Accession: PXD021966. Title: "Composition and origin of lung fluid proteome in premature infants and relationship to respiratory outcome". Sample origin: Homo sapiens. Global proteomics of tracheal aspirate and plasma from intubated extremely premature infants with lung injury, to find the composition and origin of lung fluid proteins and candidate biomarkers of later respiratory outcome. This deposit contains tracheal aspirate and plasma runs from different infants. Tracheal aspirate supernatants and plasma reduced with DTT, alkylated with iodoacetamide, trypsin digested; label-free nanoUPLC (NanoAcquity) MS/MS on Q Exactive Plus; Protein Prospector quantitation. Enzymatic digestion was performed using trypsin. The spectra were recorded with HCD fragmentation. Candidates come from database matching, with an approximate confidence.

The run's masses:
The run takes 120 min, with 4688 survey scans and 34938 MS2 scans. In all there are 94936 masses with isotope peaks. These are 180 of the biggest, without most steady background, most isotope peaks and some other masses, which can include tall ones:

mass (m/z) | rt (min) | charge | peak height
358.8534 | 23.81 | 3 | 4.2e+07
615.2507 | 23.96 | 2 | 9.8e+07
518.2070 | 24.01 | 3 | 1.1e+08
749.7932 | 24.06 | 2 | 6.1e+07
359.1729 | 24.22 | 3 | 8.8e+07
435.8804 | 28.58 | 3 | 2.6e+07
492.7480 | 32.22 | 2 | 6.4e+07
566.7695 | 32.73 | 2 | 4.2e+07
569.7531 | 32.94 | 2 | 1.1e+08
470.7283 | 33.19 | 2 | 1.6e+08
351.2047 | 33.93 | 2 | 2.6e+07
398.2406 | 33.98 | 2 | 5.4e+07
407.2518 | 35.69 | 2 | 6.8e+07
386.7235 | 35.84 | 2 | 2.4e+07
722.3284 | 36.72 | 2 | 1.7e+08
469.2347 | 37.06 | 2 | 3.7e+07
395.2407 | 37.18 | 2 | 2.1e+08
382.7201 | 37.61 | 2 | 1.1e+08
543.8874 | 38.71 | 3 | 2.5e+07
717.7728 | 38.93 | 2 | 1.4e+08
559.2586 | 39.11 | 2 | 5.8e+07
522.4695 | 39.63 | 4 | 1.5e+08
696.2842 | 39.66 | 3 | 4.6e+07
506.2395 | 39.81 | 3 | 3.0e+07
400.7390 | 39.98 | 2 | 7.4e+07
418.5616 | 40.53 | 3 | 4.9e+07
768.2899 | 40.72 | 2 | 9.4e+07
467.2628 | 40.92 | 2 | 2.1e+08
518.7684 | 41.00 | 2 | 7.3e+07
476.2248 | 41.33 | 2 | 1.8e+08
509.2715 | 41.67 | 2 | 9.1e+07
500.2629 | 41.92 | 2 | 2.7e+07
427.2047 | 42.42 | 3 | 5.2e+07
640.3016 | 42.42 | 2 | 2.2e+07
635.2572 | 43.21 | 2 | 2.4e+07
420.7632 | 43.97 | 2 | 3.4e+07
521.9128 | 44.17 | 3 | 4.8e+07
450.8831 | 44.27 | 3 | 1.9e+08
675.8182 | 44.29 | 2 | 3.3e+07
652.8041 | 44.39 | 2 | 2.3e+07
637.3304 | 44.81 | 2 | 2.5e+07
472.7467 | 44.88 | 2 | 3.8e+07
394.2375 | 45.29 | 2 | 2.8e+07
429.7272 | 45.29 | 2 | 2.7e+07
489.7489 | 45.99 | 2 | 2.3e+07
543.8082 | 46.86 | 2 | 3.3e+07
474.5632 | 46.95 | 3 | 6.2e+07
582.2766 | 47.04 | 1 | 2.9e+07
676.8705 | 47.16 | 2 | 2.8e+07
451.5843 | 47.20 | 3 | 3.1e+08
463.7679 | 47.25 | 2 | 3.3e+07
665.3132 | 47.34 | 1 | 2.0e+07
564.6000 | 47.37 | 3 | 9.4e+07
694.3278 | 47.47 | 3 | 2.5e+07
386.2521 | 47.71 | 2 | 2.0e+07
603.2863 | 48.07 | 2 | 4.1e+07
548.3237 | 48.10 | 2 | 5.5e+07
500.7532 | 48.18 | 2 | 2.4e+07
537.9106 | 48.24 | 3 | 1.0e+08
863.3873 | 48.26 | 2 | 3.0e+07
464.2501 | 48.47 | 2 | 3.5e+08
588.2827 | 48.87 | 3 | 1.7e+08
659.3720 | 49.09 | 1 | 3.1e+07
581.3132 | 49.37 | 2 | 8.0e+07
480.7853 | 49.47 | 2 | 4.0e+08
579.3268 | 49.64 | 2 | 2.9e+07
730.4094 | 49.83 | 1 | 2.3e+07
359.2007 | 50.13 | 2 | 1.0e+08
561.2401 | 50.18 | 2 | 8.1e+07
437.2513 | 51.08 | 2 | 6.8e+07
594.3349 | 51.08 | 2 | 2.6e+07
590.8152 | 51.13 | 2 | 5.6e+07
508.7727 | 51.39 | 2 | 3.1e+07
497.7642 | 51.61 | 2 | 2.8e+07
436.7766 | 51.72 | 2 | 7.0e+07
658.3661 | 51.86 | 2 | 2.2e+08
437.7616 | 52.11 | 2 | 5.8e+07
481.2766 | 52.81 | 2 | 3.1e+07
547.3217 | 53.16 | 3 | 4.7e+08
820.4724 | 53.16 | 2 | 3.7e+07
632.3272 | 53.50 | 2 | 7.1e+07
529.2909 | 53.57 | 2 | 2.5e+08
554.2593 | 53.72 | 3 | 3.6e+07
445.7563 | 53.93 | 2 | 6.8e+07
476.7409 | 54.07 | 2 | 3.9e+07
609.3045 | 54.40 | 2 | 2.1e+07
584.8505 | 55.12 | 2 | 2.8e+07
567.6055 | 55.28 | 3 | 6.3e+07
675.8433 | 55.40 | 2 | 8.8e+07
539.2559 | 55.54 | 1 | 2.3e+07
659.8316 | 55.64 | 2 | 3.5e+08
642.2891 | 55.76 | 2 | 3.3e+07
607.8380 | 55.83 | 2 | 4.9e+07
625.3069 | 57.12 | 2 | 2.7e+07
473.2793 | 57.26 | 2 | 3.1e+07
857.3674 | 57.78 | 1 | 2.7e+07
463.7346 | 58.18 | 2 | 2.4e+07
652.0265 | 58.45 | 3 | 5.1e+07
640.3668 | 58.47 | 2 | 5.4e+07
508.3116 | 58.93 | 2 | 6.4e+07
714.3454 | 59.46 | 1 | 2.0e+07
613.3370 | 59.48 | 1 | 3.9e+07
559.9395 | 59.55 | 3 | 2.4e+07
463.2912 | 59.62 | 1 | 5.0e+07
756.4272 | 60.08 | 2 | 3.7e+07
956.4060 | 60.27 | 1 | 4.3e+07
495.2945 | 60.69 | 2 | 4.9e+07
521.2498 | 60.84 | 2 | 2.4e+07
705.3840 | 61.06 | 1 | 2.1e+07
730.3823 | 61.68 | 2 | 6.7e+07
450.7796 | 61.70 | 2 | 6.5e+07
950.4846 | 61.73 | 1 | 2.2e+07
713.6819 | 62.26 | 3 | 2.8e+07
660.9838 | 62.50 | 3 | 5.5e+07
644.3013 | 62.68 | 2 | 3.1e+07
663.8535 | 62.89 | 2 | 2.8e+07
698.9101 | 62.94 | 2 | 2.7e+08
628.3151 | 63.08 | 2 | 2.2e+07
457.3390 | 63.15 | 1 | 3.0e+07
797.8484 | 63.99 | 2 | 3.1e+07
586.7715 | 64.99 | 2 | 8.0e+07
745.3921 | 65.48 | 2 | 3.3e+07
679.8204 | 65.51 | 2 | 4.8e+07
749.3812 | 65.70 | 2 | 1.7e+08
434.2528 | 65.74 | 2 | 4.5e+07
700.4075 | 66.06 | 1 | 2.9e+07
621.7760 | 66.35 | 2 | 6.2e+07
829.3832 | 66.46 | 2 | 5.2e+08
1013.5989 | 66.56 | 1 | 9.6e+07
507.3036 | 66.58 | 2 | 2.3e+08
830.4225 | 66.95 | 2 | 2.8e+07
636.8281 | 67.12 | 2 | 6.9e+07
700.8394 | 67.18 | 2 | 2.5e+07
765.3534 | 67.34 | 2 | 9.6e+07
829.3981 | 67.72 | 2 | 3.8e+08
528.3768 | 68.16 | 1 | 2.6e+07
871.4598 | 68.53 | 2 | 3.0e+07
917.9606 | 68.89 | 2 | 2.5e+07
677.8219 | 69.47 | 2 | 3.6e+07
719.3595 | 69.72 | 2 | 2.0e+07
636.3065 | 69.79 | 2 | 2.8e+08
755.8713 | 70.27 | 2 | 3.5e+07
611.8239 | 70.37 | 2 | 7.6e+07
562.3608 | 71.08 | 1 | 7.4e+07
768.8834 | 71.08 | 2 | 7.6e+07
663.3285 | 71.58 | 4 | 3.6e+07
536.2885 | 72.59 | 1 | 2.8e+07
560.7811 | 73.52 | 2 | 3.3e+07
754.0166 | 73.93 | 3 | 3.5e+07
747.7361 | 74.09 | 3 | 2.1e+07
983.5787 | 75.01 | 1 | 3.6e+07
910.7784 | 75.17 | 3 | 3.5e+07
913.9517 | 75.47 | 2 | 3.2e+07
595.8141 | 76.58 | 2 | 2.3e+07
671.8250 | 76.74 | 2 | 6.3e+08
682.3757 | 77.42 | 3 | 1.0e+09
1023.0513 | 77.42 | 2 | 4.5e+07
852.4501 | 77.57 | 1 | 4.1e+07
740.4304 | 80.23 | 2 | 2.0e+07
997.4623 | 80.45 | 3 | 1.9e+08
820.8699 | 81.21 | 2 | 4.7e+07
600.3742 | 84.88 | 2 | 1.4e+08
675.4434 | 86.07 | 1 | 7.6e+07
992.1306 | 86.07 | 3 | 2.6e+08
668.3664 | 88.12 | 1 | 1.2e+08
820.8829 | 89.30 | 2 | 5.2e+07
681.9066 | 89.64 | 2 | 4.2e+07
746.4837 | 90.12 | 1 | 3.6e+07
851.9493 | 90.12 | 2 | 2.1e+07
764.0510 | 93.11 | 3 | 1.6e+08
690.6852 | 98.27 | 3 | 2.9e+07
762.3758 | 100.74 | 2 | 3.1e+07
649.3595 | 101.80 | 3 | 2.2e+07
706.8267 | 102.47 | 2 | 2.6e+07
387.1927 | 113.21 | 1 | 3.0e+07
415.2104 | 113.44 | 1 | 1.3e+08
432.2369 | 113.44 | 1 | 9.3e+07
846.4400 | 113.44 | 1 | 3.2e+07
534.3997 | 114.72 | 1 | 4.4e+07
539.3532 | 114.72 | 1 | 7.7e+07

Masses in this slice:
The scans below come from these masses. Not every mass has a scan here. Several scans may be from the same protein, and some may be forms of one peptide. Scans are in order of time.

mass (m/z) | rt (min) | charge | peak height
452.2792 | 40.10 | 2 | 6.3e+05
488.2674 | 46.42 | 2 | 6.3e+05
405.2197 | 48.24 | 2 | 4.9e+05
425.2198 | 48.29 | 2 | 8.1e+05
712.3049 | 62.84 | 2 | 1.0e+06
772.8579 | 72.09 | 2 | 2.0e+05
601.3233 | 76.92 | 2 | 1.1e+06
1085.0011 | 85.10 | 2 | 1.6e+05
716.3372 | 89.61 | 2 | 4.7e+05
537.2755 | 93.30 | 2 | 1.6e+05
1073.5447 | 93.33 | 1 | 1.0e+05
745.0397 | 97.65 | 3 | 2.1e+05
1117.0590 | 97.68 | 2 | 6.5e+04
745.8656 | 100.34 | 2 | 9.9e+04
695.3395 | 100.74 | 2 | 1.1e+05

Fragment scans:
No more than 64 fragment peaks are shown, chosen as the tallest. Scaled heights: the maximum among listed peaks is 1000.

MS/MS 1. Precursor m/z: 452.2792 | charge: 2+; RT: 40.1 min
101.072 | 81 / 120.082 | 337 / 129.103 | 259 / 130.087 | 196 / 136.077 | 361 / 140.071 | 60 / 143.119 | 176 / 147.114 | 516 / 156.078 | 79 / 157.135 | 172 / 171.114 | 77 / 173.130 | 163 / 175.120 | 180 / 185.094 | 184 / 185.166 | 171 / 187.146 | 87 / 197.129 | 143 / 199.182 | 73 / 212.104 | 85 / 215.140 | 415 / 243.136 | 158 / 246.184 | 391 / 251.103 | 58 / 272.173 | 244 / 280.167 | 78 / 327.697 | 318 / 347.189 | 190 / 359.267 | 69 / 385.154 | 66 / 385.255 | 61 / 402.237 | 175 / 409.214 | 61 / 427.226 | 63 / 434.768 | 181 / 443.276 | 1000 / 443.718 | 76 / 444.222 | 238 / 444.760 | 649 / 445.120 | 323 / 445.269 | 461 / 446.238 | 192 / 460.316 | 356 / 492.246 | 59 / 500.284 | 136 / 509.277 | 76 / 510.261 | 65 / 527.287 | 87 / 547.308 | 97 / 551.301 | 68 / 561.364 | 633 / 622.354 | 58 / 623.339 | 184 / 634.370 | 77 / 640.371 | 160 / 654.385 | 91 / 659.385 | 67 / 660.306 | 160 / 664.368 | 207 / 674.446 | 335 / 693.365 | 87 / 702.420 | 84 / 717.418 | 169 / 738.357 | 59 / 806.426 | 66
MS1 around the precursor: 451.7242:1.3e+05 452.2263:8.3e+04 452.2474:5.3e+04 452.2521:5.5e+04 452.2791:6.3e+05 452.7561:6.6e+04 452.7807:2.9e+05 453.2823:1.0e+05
Ranking:
1. QTLTTIVK, very strong, 99%
Ions assigned: p-H2O²⁺ = 443.276, y5 = 561.364, y1 = 147.114, y2 = 246.184, y4 = 460.316, y6 = 674.446, y1-H2O = 129.103, y1-NH3 = 130.087, b6-H2O = 640.371, b5-H2O = 527.287, b2-H2O = 212.104, a1 = 101.072, y3 = 359.267, b4-NH3 = 427.226

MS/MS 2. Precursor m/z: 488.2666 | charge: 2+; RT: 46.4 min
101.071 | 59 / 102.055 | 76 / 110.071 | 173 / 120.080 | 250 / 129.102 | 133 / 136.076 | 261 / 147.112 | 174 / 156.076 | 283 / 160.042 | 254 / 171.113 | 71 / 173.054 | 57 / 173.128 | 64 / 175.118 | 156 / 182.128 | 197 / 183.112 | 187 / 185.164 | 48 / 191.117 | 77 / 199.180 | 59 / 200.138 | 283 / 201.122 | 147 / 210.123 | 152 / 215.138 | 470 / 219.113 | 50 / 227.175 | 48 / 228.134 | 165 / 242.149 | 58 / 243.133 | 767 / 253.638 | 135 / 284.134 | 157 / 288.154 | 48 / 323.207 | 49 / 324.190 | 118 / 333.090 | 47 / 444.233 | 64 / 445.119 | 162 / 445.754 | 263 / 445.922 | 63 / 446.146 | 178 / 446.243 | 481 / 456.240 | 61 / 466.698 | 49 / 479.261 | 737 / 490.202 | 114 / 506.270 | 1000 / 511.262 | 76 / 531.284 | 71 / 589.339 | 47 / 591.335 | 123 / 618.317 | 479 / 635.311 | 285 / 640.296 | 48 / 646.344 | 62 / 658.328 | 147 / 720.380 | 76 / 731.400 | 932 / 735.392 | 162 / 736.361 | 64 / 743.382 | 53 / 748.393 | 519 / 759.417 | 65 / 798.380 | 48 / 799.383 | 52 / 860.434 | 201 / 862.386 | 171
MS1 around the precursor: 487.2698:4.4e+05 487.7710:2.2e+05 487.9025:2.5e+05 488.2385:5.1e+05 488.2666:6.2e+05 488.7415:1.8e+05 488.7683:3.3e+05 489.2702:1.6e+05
Ranking:
1. QVLEPSFR, moderate, 70%
2. none of these, very weak, 30%
Ions assigned: y4 = 506.270, p-H2O²⁺ = 479.261, y6 = 748.393, y5 = 635.311, a2 = 200.138, imm. F = 120.080, b2 = 228.134, y1 = 175.118, b2-H2O = 210.123, y4²⁺ = 253.638, b3-NH3 = 324.190, imm. E = 102.055, a1 = 101.071, b3-H2O = 323.207

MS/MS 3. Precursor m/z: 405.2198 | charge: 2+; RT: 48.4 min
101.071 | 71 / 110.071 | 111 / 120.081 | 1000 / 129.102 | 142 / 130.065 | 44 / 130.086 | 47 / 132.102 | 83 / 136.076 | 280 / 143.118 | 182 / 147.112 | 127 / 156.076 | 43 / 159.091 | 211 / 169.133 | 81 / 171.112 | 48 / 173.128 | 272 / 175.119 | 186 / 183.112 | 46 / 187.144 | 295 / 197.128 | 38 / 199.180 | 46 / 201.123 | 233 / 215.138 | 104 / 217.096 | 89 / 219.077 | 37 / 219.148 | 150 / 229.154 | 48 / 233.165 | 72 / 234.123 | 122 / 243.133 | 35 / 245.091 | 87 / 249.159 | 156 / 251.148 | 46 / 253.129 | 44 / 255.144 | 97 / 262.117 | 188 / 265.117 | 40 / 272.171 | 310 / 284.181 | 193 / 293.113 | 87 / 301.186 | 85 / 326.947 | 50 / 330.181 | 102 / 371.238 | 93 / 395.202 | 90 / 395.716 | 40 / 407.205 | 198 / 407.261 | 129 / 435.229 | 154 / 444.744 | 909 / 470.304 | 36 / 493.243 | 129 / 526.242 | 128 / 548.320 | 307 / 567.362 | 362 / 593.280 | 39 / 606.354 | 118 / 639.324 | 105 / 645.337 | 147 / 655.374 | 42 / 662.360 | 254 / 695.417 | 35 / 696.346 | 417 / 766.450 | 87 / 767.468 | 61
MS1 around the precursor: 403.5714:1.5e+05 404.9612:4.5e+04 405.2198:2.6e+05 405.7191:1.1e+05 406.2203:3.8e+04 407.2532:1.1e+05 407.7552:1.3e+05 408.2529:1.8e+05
Ranking:
1. IGLMGYR, strong, 85%
2. none of these, very weak, 15%
Ions assigned: y6 = 696.346, imm. Y = 136.076, y1 = 175.119, a2 = 143.118, y4 = 526.242, y5 = 639.324, y3 = 395.202, b2 = 171.112

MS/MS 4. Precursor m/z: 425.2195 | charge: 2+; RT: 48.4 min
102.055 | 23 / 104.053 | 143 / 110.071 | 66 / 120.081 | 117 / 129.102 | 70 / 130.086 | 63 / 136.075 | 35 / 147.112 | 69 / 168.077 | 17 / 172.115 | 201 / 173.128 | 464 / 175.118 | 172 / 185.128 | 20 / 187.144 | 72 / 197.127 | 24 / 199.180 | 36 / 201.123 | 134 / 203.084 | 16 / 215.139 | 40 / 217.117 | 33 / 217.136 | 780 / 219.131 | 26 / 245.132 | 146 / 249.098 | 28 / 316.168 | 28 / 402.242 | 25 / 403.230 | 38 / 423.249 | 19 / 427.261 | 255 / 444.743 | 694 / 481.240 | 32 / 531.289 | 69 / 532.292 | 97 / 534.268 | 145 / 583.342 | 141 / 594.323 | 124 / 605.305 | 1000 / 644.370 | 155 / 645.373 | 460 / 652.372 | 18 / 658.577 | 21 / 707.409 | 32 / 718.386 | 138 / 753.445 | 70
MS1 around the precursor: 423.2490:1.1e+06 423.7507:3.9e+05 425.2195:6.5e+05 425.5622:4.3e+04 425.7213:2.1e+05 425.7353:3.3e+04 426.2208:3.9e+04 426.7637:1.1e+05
Ranking:
1. MIAMLDR, very strong, 98%
Ions assigned: y5 = 605.305, a2 = 217.136, y1 = 175.118, b2 = 245.132, y4 = 534.268, imm. M = 104.053, y6 = 718.386, y3 = 403.230, b3 = 316.168, internal-IA = 185.128, internal-AM = 203.084

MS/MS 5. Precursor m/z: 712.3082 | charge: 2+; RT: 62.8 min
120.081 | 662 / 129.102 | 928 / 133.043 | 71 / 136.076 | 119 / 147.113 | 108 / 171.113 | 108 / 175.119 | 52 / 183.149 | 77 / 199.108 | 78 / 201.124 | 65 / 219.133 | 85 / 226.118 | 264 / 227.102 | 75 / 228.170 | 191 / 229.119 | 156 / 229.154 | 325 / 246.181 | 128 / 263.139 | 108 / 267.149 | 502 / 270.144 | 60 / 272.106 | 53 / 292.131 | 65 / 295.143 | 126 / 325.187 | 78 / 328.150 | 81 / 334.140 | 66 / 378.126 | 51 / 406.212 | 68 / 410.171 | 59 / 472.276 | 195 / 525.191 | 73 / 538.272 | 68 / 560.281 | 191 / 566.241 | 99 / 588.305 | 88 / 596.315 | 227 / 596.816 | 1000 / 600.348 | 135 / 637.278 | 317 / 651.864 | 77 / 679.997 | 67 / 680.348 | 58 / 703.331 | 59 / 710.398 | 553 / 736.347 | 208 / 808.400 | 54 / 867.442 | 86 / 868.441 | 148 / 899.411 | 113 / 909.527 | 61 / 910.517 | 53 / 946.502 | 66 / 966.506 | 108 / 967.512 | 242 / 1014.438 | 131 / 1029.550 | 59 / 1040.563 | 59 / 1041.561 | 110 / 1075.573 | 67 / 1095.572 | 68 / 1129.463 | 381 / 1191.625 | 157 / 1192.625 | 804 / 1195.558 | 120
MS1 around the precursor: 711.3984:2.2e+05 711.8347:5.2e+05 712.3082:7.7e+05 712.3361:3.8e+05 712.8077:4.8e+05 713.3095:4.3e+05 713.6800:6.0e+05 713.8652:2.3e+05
Ranking:
1. FFDDYVAC(cam)C(cam)VK, very strong, 99%
Ions assigned: y1-H2O = 129.102, imm. F = 120.081, a2 = 267.149, y9 = 1129.463, y2-NH3 = 229.154, y5 = 637.278, y6 = 736.347, y2-H2O = 228.170, y8 = 1014.438, y2 = 246.181, b2 = 295.143, imm. Y = 136.076, y7 = 899.411, y1 = 147.113, y4 = 566.241, imm. C(cam) = 133.043, y3 = 406.212, b3 = 410.171

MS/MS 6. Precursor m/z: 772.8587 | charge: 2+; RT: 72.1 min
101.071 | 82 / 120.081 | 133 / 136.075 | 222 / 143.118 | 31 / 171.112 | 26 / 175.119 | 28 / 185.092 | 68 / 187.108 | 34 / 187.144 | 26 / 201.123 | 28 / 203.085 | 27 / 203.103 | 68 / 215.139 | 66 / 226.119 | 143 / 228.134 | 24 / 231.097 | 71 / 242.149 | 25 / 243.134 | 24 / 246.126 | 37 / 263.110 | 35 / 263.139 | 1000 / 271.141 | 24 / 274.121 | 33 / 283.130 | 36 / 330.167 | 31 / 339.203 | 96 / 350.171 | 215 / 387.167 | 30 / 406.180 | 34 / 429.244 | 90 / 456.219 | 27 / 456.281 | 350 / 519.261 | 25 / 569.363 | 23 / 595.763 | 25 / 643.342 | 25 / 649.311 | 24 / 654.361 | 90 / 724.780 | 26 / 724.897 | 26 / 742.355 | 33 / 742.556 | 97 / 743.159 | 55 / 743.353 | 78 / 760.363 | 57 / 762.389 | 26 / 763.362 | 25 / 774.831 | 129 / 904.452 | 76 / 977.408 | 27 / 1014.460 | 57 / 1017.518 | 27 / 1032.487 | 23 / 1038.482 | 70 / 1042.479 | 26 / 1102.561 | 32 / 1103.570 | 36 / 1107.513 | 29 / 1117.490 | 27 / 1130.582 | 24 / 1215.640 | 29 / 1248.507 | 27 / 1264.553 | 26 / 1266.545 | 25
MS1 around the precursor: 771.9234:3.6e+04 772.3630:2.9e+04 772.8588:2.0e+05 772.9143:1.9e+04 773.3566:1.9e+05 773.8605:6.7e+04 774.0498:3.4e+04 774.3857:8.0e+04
Ranking:
1. C(cam)LTQSGINGTYSPF, strong, 85%
2. none of these, very weak, 15%
Ions assigned: y2 = 263.139, imm. Y = 136.075, y3 = 350.171, imm. F = 120.081, imm. Q = 101.071, internal-SP = 185.092, internal-LT = 215.139, b10-H2O = 1014.460, b7 = 760.363, a2 = 246.126, b7-H2O = 742.355, b2 = 274.121, internal-GI-CO = 143.118, internal-GI = 171.112, b12-H2O = 1264.553, internal-LT-CO = 187.144, y10 = 1042.479, internal-IN = 228.134

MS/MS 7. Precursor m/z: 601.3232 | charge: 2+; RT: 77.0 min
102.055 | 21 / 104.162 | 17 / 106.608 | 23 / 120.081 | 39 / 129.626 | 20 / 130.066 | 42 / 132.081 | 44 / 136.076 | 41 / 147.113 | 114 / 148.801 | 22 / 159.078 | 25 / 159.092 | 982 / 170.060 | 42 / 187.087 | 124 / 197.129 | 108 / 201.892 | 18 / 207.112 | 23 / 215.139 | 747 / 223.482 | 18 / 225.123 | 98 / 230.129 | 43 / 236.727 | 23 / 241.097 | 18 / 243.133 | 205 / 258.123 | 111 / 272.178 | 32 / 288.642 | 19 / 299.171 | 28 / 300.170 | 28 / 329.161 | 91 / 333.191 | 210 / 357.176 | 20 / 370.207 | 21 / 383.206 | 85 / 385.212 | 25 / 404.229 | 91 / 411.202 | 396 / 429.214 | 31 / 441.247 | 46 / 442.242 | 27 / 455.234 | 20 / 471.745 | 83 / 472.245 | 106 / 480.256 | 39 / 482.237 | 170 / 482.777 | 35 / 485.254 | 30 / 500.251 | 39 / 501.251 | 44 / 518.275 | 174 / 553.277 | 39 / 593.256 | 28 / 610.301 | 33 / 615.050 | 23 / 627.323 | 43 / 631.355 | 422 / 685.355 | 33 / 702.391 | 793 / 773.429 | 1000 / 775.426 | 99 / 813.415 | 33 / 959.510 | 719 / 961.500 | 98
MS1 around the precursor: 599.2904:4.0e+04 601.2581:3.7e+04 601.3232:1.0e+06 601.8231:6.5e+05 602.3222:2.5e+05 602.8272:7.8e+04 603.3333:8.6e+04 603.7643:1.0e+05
Ranking:
1. ELWAALNAWK, very strong, 99%
Ions assigned: y7 = 773.429, imm. W = 159.092, y6 = 702.391, a2 = 215.139, y8 = 959.510, y5 = 631.355, b3-H2O = 411.202, y2 = 333.191, b2 = 243.133, y4 = 518.275, b4-H2O = 482.237, y1 = 147.113, internal-WA = 258.123, b2-H2O = 225.123, y3 = 404.229, internal-WAA = 329.161, y8-NH3²⁺ = 471.745, y4-NH3 = 501.251, internal-WA-CO = 230.129, b4 = 500.251, b5-H2O = 553.277, y8²⁺ = 480.256, b3 = 429.214, internal-LW = 300.170, internal-ALN = 299.171, internal-LWAA = 442.242, a1 = 102.055, internal-AALN = 370.207

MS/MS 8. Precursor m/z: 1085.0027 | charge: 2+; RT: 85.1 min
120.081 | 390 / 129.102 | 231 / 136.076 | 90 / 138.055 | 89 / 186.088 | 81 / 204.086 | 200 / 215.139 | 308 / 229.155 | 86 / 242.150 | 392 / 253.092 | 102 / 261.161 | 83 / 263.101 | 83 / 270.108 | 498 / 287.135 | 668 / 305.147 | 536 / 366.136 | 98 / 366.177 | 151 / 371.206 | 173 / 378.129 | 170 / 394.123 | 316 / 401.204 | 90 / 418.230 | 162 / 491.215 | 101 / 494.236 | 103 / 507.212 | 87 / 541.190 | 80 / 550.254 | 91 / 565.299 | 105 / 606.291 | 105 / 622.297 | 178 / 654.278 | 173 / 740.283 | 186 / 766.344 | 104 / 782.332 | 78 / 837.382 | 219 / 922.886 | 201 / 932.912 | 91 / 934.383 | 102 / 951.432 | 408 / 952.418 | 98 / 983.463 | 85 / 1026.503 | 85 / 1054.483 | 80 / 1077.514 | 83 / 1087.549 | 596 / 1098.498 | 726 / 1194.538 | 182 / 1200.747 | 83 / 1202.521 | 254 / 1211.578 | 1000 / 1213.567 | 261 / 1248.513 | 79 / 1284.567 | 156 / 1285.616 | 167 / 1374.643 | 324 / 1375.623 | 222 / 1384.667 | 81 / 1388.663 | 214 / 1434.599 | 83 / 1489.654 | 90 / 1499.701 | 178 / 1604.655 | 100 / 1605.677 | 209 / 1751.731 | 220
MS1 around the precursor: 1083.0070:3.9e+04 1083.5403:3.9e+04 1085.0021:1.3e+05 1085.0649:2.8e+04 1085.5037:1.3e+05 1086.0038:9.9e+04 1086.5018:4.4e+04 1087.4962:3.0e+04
Ranking:
1. DHLQQGSANFIYDDFLQGT, very strong, 99%
Ions assigned: b11 = 1211.578, b10 = 1098.498, y3-H2O = 287.135, y3 = 305.147, b9 = 951.432, internal-LQ = 242.150, imm. F = 120.081, b12 = 1374.643, internal-YDD = 394.123, b15 = 1751.731, b8 = 837.382, b11-NH3 = 1194.538, b5 = 622.297, internal-DDF = 378.129, y4 = 418.230, b3 = 366.177, b11²⁺ = 606.291, y5 = 565.299, b7 = 766.344, b4 = 494.236, b2 = 253.092, b9-NH3 = 934.383, internal-DDFL = 491.215, b16²⁺ = 932.912, imm. Y = 136.076, y4-NH3 = 401.204, b13 = 1489.654, internal-IYDD = 507.212, internal-FI = 261.161, internal-DF = 263.101, internal-QG = 186.088, internal-YDDF = 541.190, y9-NH3 = 1054.483

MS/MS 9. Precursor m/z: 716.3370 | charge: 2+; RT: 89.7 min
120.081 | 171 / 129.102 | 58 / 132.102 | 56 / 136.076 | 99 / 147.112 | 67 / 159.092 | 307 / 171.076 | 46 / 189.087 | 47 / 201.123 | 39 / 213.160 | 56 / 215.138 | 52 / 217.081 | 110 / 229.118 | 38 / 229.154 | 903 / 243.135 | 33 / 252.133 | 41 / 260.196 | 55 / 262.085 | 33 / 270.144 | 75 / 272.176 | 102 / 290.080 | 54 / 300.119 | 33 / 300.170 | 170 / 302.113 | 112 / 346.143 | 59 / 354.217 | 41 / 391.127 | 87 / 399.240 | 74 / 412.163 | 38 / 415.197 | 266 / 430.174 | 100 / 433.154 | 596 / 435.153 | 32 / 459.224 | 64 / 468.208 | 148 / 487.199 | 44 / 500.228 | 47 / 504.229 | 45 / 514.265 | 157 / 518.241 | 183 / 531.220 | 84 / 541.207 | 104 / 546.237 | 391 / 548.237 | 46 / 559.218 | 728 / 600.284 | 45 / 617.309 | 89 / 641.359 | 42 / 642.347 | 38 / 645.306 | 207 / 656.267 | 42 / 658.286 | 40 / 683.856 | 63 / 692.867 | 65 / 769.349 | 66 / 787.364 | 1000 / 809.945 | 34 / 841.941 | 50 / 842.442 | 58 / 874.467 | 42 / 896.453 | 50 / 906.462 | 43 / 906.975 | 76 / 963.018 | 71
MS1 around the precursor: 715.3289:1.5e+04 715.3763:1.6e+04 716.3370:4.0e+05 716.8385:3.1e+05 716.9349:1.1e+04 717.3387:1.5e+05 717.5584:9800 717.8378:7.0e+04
Ranking:
1. MDWLVPATC(cam)EPI, moderate, 75%
2. none of these, very weak, 25%
Ions assigned: y7 = 787.364, y2 = 229.154, internal-PATC(cam)E = 559.218, b3 = 433.154, b4 = 546.237, imm. W = 159.092, internal-DWL = 415.197, b5 = 645.306, a4 = 518.241, internal-WL = 300.170, internal-DWLV = 514.265, internal-DW = 302.113, internal-WL-CO = 272.176, internal-PATC(cam) = 430.174, a5 = 617.309, internal-TC(cam)E = 391.127, internal-PAT = 270.144, internal-WLV = 399.240, y7-H2O = 769.349, internal-LV = 213.160, y1 = 132.102, internal-C(cam)E = 290.080, internal-PATC(cam)EP = 656.267, internal-PAT-H2O = 252.133, internal-TC(cam) = 262.085

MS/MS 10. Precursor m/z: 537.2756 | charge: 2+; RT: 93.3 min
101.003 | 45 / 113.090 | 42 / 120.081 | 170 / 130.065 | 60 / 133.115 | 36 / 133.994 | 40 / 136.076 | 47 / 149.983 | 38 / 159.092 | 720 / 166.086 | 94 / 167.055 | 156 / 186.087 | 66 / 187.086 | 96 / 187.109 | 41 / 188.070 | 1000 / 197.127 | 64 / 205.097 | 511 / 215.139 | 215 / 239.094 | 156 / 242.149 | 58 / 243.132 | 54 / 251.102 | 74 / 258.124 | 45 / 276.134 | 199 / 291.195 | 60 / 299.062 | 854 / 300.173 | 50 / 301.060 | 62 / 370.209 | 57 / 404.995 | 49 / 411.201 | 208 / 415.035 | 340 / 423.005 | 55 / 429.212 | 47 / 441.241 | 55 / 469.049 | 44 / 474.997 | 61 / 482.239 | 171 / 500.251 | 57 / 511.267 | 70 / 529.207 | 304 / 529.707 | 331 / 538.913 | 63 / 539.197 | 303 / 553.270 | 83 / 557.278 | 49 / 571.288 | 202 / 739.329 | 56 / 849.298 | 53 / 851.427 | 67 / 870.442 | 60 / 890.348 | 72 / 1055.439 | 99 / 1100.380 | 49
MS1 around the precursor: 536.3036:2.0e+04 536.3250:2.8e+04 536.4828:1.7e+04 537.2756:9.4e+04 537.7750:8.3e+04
Relative to scan 7, the neutral mass is about 128.10 Da lighter. The peaks in common include that scan's b2, b3 and b4. Shifted by that mass: scan 7's y2 to 205.097 (y1 here), y3 to 276.134 (y2 here).
Ranking:
1. ELWAALNAW, very strong, 99%
Ions assigned: imm. W = 159.092, y1 = 205.097, a2 = 215.139, b3-H2O = 411.201, b5 = 571.288, y2 = 276.134, b4-H2O = 482.239, y1-H2O = 187.086, b5-H2O = 553.270, b4 = 500.251, internal-AALN = 370.209, b2 = 243.132, y5-NH3 = 557.278, b3 = 429.212, y2-H2O = 258.124

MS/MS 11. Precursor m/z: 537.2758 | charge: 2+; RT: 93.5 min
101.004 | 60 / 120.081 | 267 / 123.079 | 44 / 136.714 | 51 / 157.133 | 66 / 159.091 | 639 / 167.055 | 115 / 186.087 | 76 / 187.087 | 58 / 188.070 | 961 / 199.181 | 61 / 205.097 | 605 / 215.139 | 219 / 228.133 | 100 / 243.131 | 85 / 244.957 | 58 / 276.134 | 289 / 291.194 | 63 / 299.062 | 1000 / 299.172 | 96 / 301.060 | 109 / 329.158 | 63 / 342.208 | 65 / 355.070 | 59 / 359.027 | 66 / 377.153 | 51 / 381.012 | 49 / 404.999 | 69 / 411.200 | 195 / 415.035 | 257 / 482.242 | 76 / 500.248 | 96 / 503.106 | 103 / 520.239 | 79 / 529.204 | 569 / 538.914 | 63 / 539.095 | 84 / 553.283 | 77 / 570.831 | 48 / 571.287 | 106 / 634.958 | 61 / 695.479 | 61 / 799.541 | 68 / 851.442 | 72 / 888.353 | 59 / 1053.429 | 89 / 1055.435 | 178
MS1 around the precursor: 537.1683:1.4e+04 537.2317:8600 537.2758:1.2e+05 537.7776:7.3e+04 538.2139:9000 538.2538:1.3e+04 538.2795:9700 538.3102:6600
Same precursor as scan 10 and at about the same time. The peaks in common include that scan's b2, b4, b5, y1 and y2.
Ranking:
1. ELWAALNAW, very strong, 99%
Ions assigned: imm. W = 159.091, y1 = 205.097, y2 = 276.134, a2 = 215.139, b3-H2O = 411.200, b5 = 571.287, b4 = 500.248, internal-ALN = 299.172, b2 = 243.131, b4-H2O = 482.242, b8-H2O = 851.442, internal-WAA = 329.158, y1-H2O = 187.087

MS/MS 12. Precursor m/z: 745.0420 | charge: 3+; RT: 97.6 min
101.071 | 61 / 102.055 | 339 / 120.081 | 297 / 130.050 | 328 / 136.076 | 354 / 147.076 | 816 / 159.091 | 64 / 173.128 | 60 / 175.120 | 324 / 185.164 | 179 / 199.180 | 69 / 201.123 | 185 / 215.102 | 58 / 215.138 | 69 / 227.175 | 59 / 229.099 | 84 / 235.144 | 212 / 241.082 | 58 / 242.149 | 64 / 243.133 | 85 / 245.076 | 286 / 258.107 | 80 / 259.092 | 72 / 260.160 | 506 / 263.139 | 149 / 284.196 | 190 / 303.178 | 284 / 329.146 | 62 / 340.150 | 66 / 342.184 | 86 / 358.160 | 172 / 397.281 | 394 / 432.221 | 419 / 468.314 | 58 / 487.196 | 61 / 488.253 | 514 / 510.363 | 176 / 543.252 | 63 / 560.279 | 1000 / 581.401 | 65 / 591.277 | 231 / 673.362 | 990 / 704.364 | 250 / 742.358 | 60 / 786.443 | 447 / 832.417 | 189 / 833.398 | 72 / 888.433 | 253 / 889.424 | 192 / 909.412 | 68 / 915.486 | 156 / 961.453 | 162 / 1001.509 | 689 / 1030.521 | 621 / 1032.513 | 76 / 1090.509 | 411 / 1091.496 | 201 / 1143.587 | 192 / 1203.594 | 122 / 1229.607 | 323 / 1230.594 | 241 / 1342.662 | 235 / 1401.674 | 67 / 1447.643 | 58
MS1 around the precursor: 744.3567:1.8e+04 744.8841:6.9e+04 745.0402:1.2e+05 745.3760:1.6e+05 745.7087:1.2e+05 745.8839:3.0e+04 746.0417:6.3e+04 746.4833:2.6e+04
Ranking:
1. YVAQEIQEEIDELLQEQR, very strong, 99%
Ions assigned: y4 = 560.279, y5 = 673.362, y8 = 1030.521, y6 = 786.443, y3 = 432.221, b9 = 1090.509, imm. Y = 136.076, imm. E = 102.055, y1 = 175.120, internal-DE = 245.076, y2 = 303.178, b6 = 704.364, b5 = 591.277, a2 = 235.144, y9 = 1143.587, b7 = 832.417, internal-EID = 358.160, b8 = 961.453, y7 = 915.486, b2 = 263.139, b10 = 1203.594, internal-EI = 243.133, internal-QE = 258.107, internal-EE = 259.092, internal-EI-CO = 215.138, internal-LL-CO = 199.180, y11 = 1401.674, internal-EID-H2O = 340.150, internal-IQ = 242.149, y4-NH3 = 543.252, internal-AQE = 329.146, imm. Q = 101.071, internal-LL = 227.175, internal-EE-H2O = 241.082, b12 = 1447.643

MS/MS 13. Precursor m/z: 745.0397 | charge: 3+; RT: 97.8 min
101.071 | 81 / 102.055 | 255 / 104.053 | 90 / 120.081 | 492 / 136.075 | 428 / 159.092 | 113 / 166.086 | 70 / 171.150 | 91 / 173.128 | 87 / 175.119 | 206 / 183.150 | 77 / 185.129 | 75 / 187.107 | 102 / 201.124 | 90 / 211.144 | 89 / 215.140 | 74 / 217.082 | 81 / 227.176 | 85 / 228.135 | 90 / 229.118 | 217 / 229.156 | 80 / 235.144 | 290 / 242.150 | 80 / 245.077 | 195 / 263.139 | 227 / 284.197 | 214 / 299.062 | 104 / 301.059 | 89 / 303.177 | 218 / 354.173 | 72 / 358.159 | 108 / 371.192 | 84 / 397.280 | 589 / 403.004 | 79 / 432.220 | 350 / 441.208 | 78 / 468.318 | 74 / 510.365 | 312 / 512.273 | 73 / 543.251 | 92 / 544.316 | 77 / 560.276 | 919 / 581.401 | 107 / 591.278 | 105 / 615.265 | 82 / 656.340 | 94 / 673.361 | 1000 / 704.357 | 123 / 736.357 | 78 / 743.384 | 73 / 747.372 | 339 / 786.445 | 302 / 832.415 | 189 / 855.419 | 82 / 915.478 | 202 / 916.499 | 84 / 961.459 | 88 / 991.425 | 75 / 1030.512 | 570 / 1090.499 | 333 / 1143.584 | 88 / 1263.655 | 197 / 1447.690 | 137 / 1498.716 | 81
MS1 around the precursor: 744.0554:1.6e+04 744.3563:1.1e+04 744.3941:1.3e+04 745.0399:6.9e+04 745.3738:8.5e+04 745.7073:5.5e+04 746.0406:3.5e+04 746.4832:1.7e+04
Same precursor as scan 12 and at about the same time. The peaks in common include scan 12's y2, y3, y4, y5, y6, y7, y8 and y9.
Ranking:
1. YVAQEIQEEIDELLQEQR, very strong, 99%
Ions assigned: y5 = 673.361, y4 = 560.276, y8 = 1030.512, imm. Y = 136.075, y3 = 432.220, b9 = 1090.499, y6 = 786.445, a2 = 235.144, imm. E = 102.055, b2 = 263.139, y2 = 303.177, internal-ID = 229.118, y1 = 175.119, y7 = 915.478, internal-DE = 245.077, b7 = 832.415, b6 = 704.357, internal-EID = 358.159, b5 = 591.278, y5-NH3 = 656.340, y4-NH3 = 543.251, internal-ID-CO = 201.124, b8 = 961.459, y9 = 1143.584, internal-LL = 227.176, internal-QEI = 371.192, imm. Q = 101.071, internal-DE-CO = 217.082, internal-IQ = 242.150

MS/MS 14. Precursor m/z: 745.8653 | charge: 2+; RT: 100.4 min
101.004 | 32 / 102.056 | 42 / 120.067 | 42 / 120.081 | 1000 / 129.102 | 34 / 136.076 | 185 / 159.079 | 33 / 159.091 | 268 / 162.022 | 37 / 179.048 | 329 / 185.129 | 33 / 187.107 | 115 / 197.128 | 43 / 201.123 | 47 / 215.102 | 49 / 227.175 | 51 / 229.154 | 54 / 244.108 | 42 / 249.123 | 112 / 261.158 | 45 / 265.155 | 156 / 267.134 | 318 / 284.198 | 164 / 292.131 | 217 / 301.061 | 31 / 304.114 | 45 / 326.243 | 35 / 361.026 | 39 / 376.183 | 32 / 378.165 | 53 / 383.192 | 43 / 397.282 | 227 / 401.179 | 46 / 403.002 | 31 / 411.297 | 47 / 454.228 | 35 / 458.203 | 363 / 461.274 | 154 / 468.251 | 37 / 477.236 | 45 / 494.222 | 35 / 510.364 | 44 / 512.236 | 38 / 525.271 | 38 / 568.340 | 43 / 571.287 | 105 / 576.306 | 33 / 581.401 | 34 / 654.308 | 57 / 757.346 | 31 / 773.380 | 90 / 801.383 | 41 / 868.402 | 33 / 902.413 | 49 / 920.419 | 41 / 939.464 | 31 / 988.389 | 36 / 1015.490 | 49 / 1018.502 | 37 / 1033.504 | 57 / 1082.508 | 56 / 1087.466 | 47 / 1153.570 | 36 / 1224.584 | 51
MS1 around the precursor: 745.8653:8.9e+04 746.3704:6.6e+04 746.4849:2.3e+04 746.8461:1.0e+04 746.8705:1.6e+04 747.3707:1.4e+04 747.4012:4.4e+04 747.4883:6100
Ranking:
1. DVWGIEGPIDAAFT, very strong, 99%
Ions assigned: imm. F = 120.081, b4 = 458.203, y2 = 267.134, imm. W = 159.091, a2 = 187.107, y2-H2O = 249.123, b5 = 571.287, y8-H2O = 773.380, y10 = 1033.504, b10 = 1082.508, b12 = 1224.584, y9-H2O = 902.413, b2 = 215.102, y10-H2O = 1015.490, b3 = 401.179, internal-GPID = 383.192, internal-WG = 244.108, y1-H2O = 102.056, y1 = 120.067, y9 = 920.419, b11 = 1153.570, b7 = 757.346

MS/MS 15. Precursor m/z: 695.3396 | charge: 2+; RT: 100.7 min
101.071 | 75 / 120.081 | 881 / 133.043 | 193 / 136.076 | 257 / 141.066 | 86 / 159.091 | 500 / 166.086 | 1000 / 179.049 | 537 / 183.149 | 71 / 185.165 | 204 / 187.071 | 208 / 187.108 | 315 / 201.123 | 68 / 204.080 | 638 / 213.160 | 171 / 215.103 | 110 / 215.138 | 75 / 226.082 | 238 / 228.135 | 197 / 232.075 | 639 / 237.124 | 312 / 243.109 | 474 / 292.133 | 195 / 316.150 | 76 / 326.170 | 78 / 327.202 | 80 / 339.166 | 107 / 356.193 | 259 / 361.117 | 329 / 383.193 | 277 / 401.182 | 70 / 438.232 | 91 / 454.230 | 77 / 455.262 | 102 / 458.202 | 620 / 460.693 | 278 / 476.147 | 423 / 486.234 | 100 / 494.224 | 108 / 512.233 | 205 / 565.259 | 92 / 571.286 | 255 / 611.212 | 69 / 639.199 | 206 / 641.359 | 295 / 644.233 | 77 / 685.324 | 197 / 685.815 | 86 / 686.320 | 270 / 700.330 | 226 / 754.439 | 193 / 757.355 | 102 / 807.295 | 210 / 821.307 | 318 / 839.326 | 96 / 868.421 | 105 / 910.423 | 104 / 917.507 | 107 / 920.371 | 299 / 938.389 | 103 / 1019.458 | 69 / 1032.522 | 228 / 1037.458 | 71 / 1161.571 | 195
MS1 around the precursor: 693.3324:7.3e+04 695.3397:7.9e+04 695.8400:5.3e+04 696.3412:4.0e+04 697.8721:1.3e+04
Compared with scan 14, this peptide measures about 101.05 Da lighter. Shared peaks include scan 14's b2, b3, b4, b5 and b7. Moved by the same mass: scan 14's y2 to 166.086 (y1 here).
Ranking:
1. DVWGIEGPIDAAF, very strong, 99%
Ions assigned: y1 = 166.086, imm. F = 120.081, b4 = 458.202, imm. W = 159.091, a2 = 187.108, y2 = 237.124, internal-GPID = 383.193, b5 = 571.286, b6 = 700.330, b2 = 215.103, b7 = 757.355, internal-WGIE = 486.234, internal-PID = 326.170, b3 = 401.182

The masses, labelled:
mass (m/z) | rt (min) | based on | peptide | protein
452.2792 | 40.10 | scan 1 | QTLTTIVK | GCA
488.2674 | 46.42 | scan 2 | QVLEPSFR (uncertain) | EEF1G, if the peptide is right
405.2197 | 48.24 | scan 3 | IGLMGYR | GCA
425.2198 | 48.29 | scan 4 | MIAMLDR | GCA
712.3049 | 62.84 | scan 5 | FFDDYVAC(cam)C(cam)VK | GCA
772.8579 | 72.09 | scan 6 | C(cam)LTQSGINGTYSPF | GCA
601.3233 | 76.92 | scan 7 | ELWAALNAWK | GCA
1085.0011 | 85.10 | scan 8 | DHLQQGSANFIYDDFLQGT | GCA
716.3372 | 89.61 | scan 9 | MDWLVPATC(cam)EPI (uncertain) | VTN, if the peptide is right
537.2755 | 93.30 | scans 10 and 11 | ELWAALNAW | GCA
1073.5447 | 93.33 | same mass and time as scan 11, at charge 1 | ELWAALNAW | GCA
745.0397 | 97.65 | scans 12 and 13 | YVAQEIQEEIDELLQEQR | APLP2
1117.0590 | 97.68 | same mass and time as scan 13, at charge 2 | YVAQEIQEEIDELLQEQR | APLP2
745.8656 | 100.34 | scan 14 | DVWGIEGPIDAAFT | VTN
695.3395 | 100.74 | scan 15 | DVWGIEGPIDAAF | VTN

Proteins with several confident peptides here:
- Scans 1, 3, 4, 5, 6, 7, 8, 10 and 11: 8 peptides of Grancalcin (GCA, P28676). These scans cover residues 76-89, 97-103, 116-125, 148-154, 158-165, 174-184 and 196-214 of its 217 residues.
- Scans 14 and 15: 2 peptides of Vitronectin (VTN, P04004). These scans cover residues 198-211 of its 478 residues. Scan 9 may belong here too.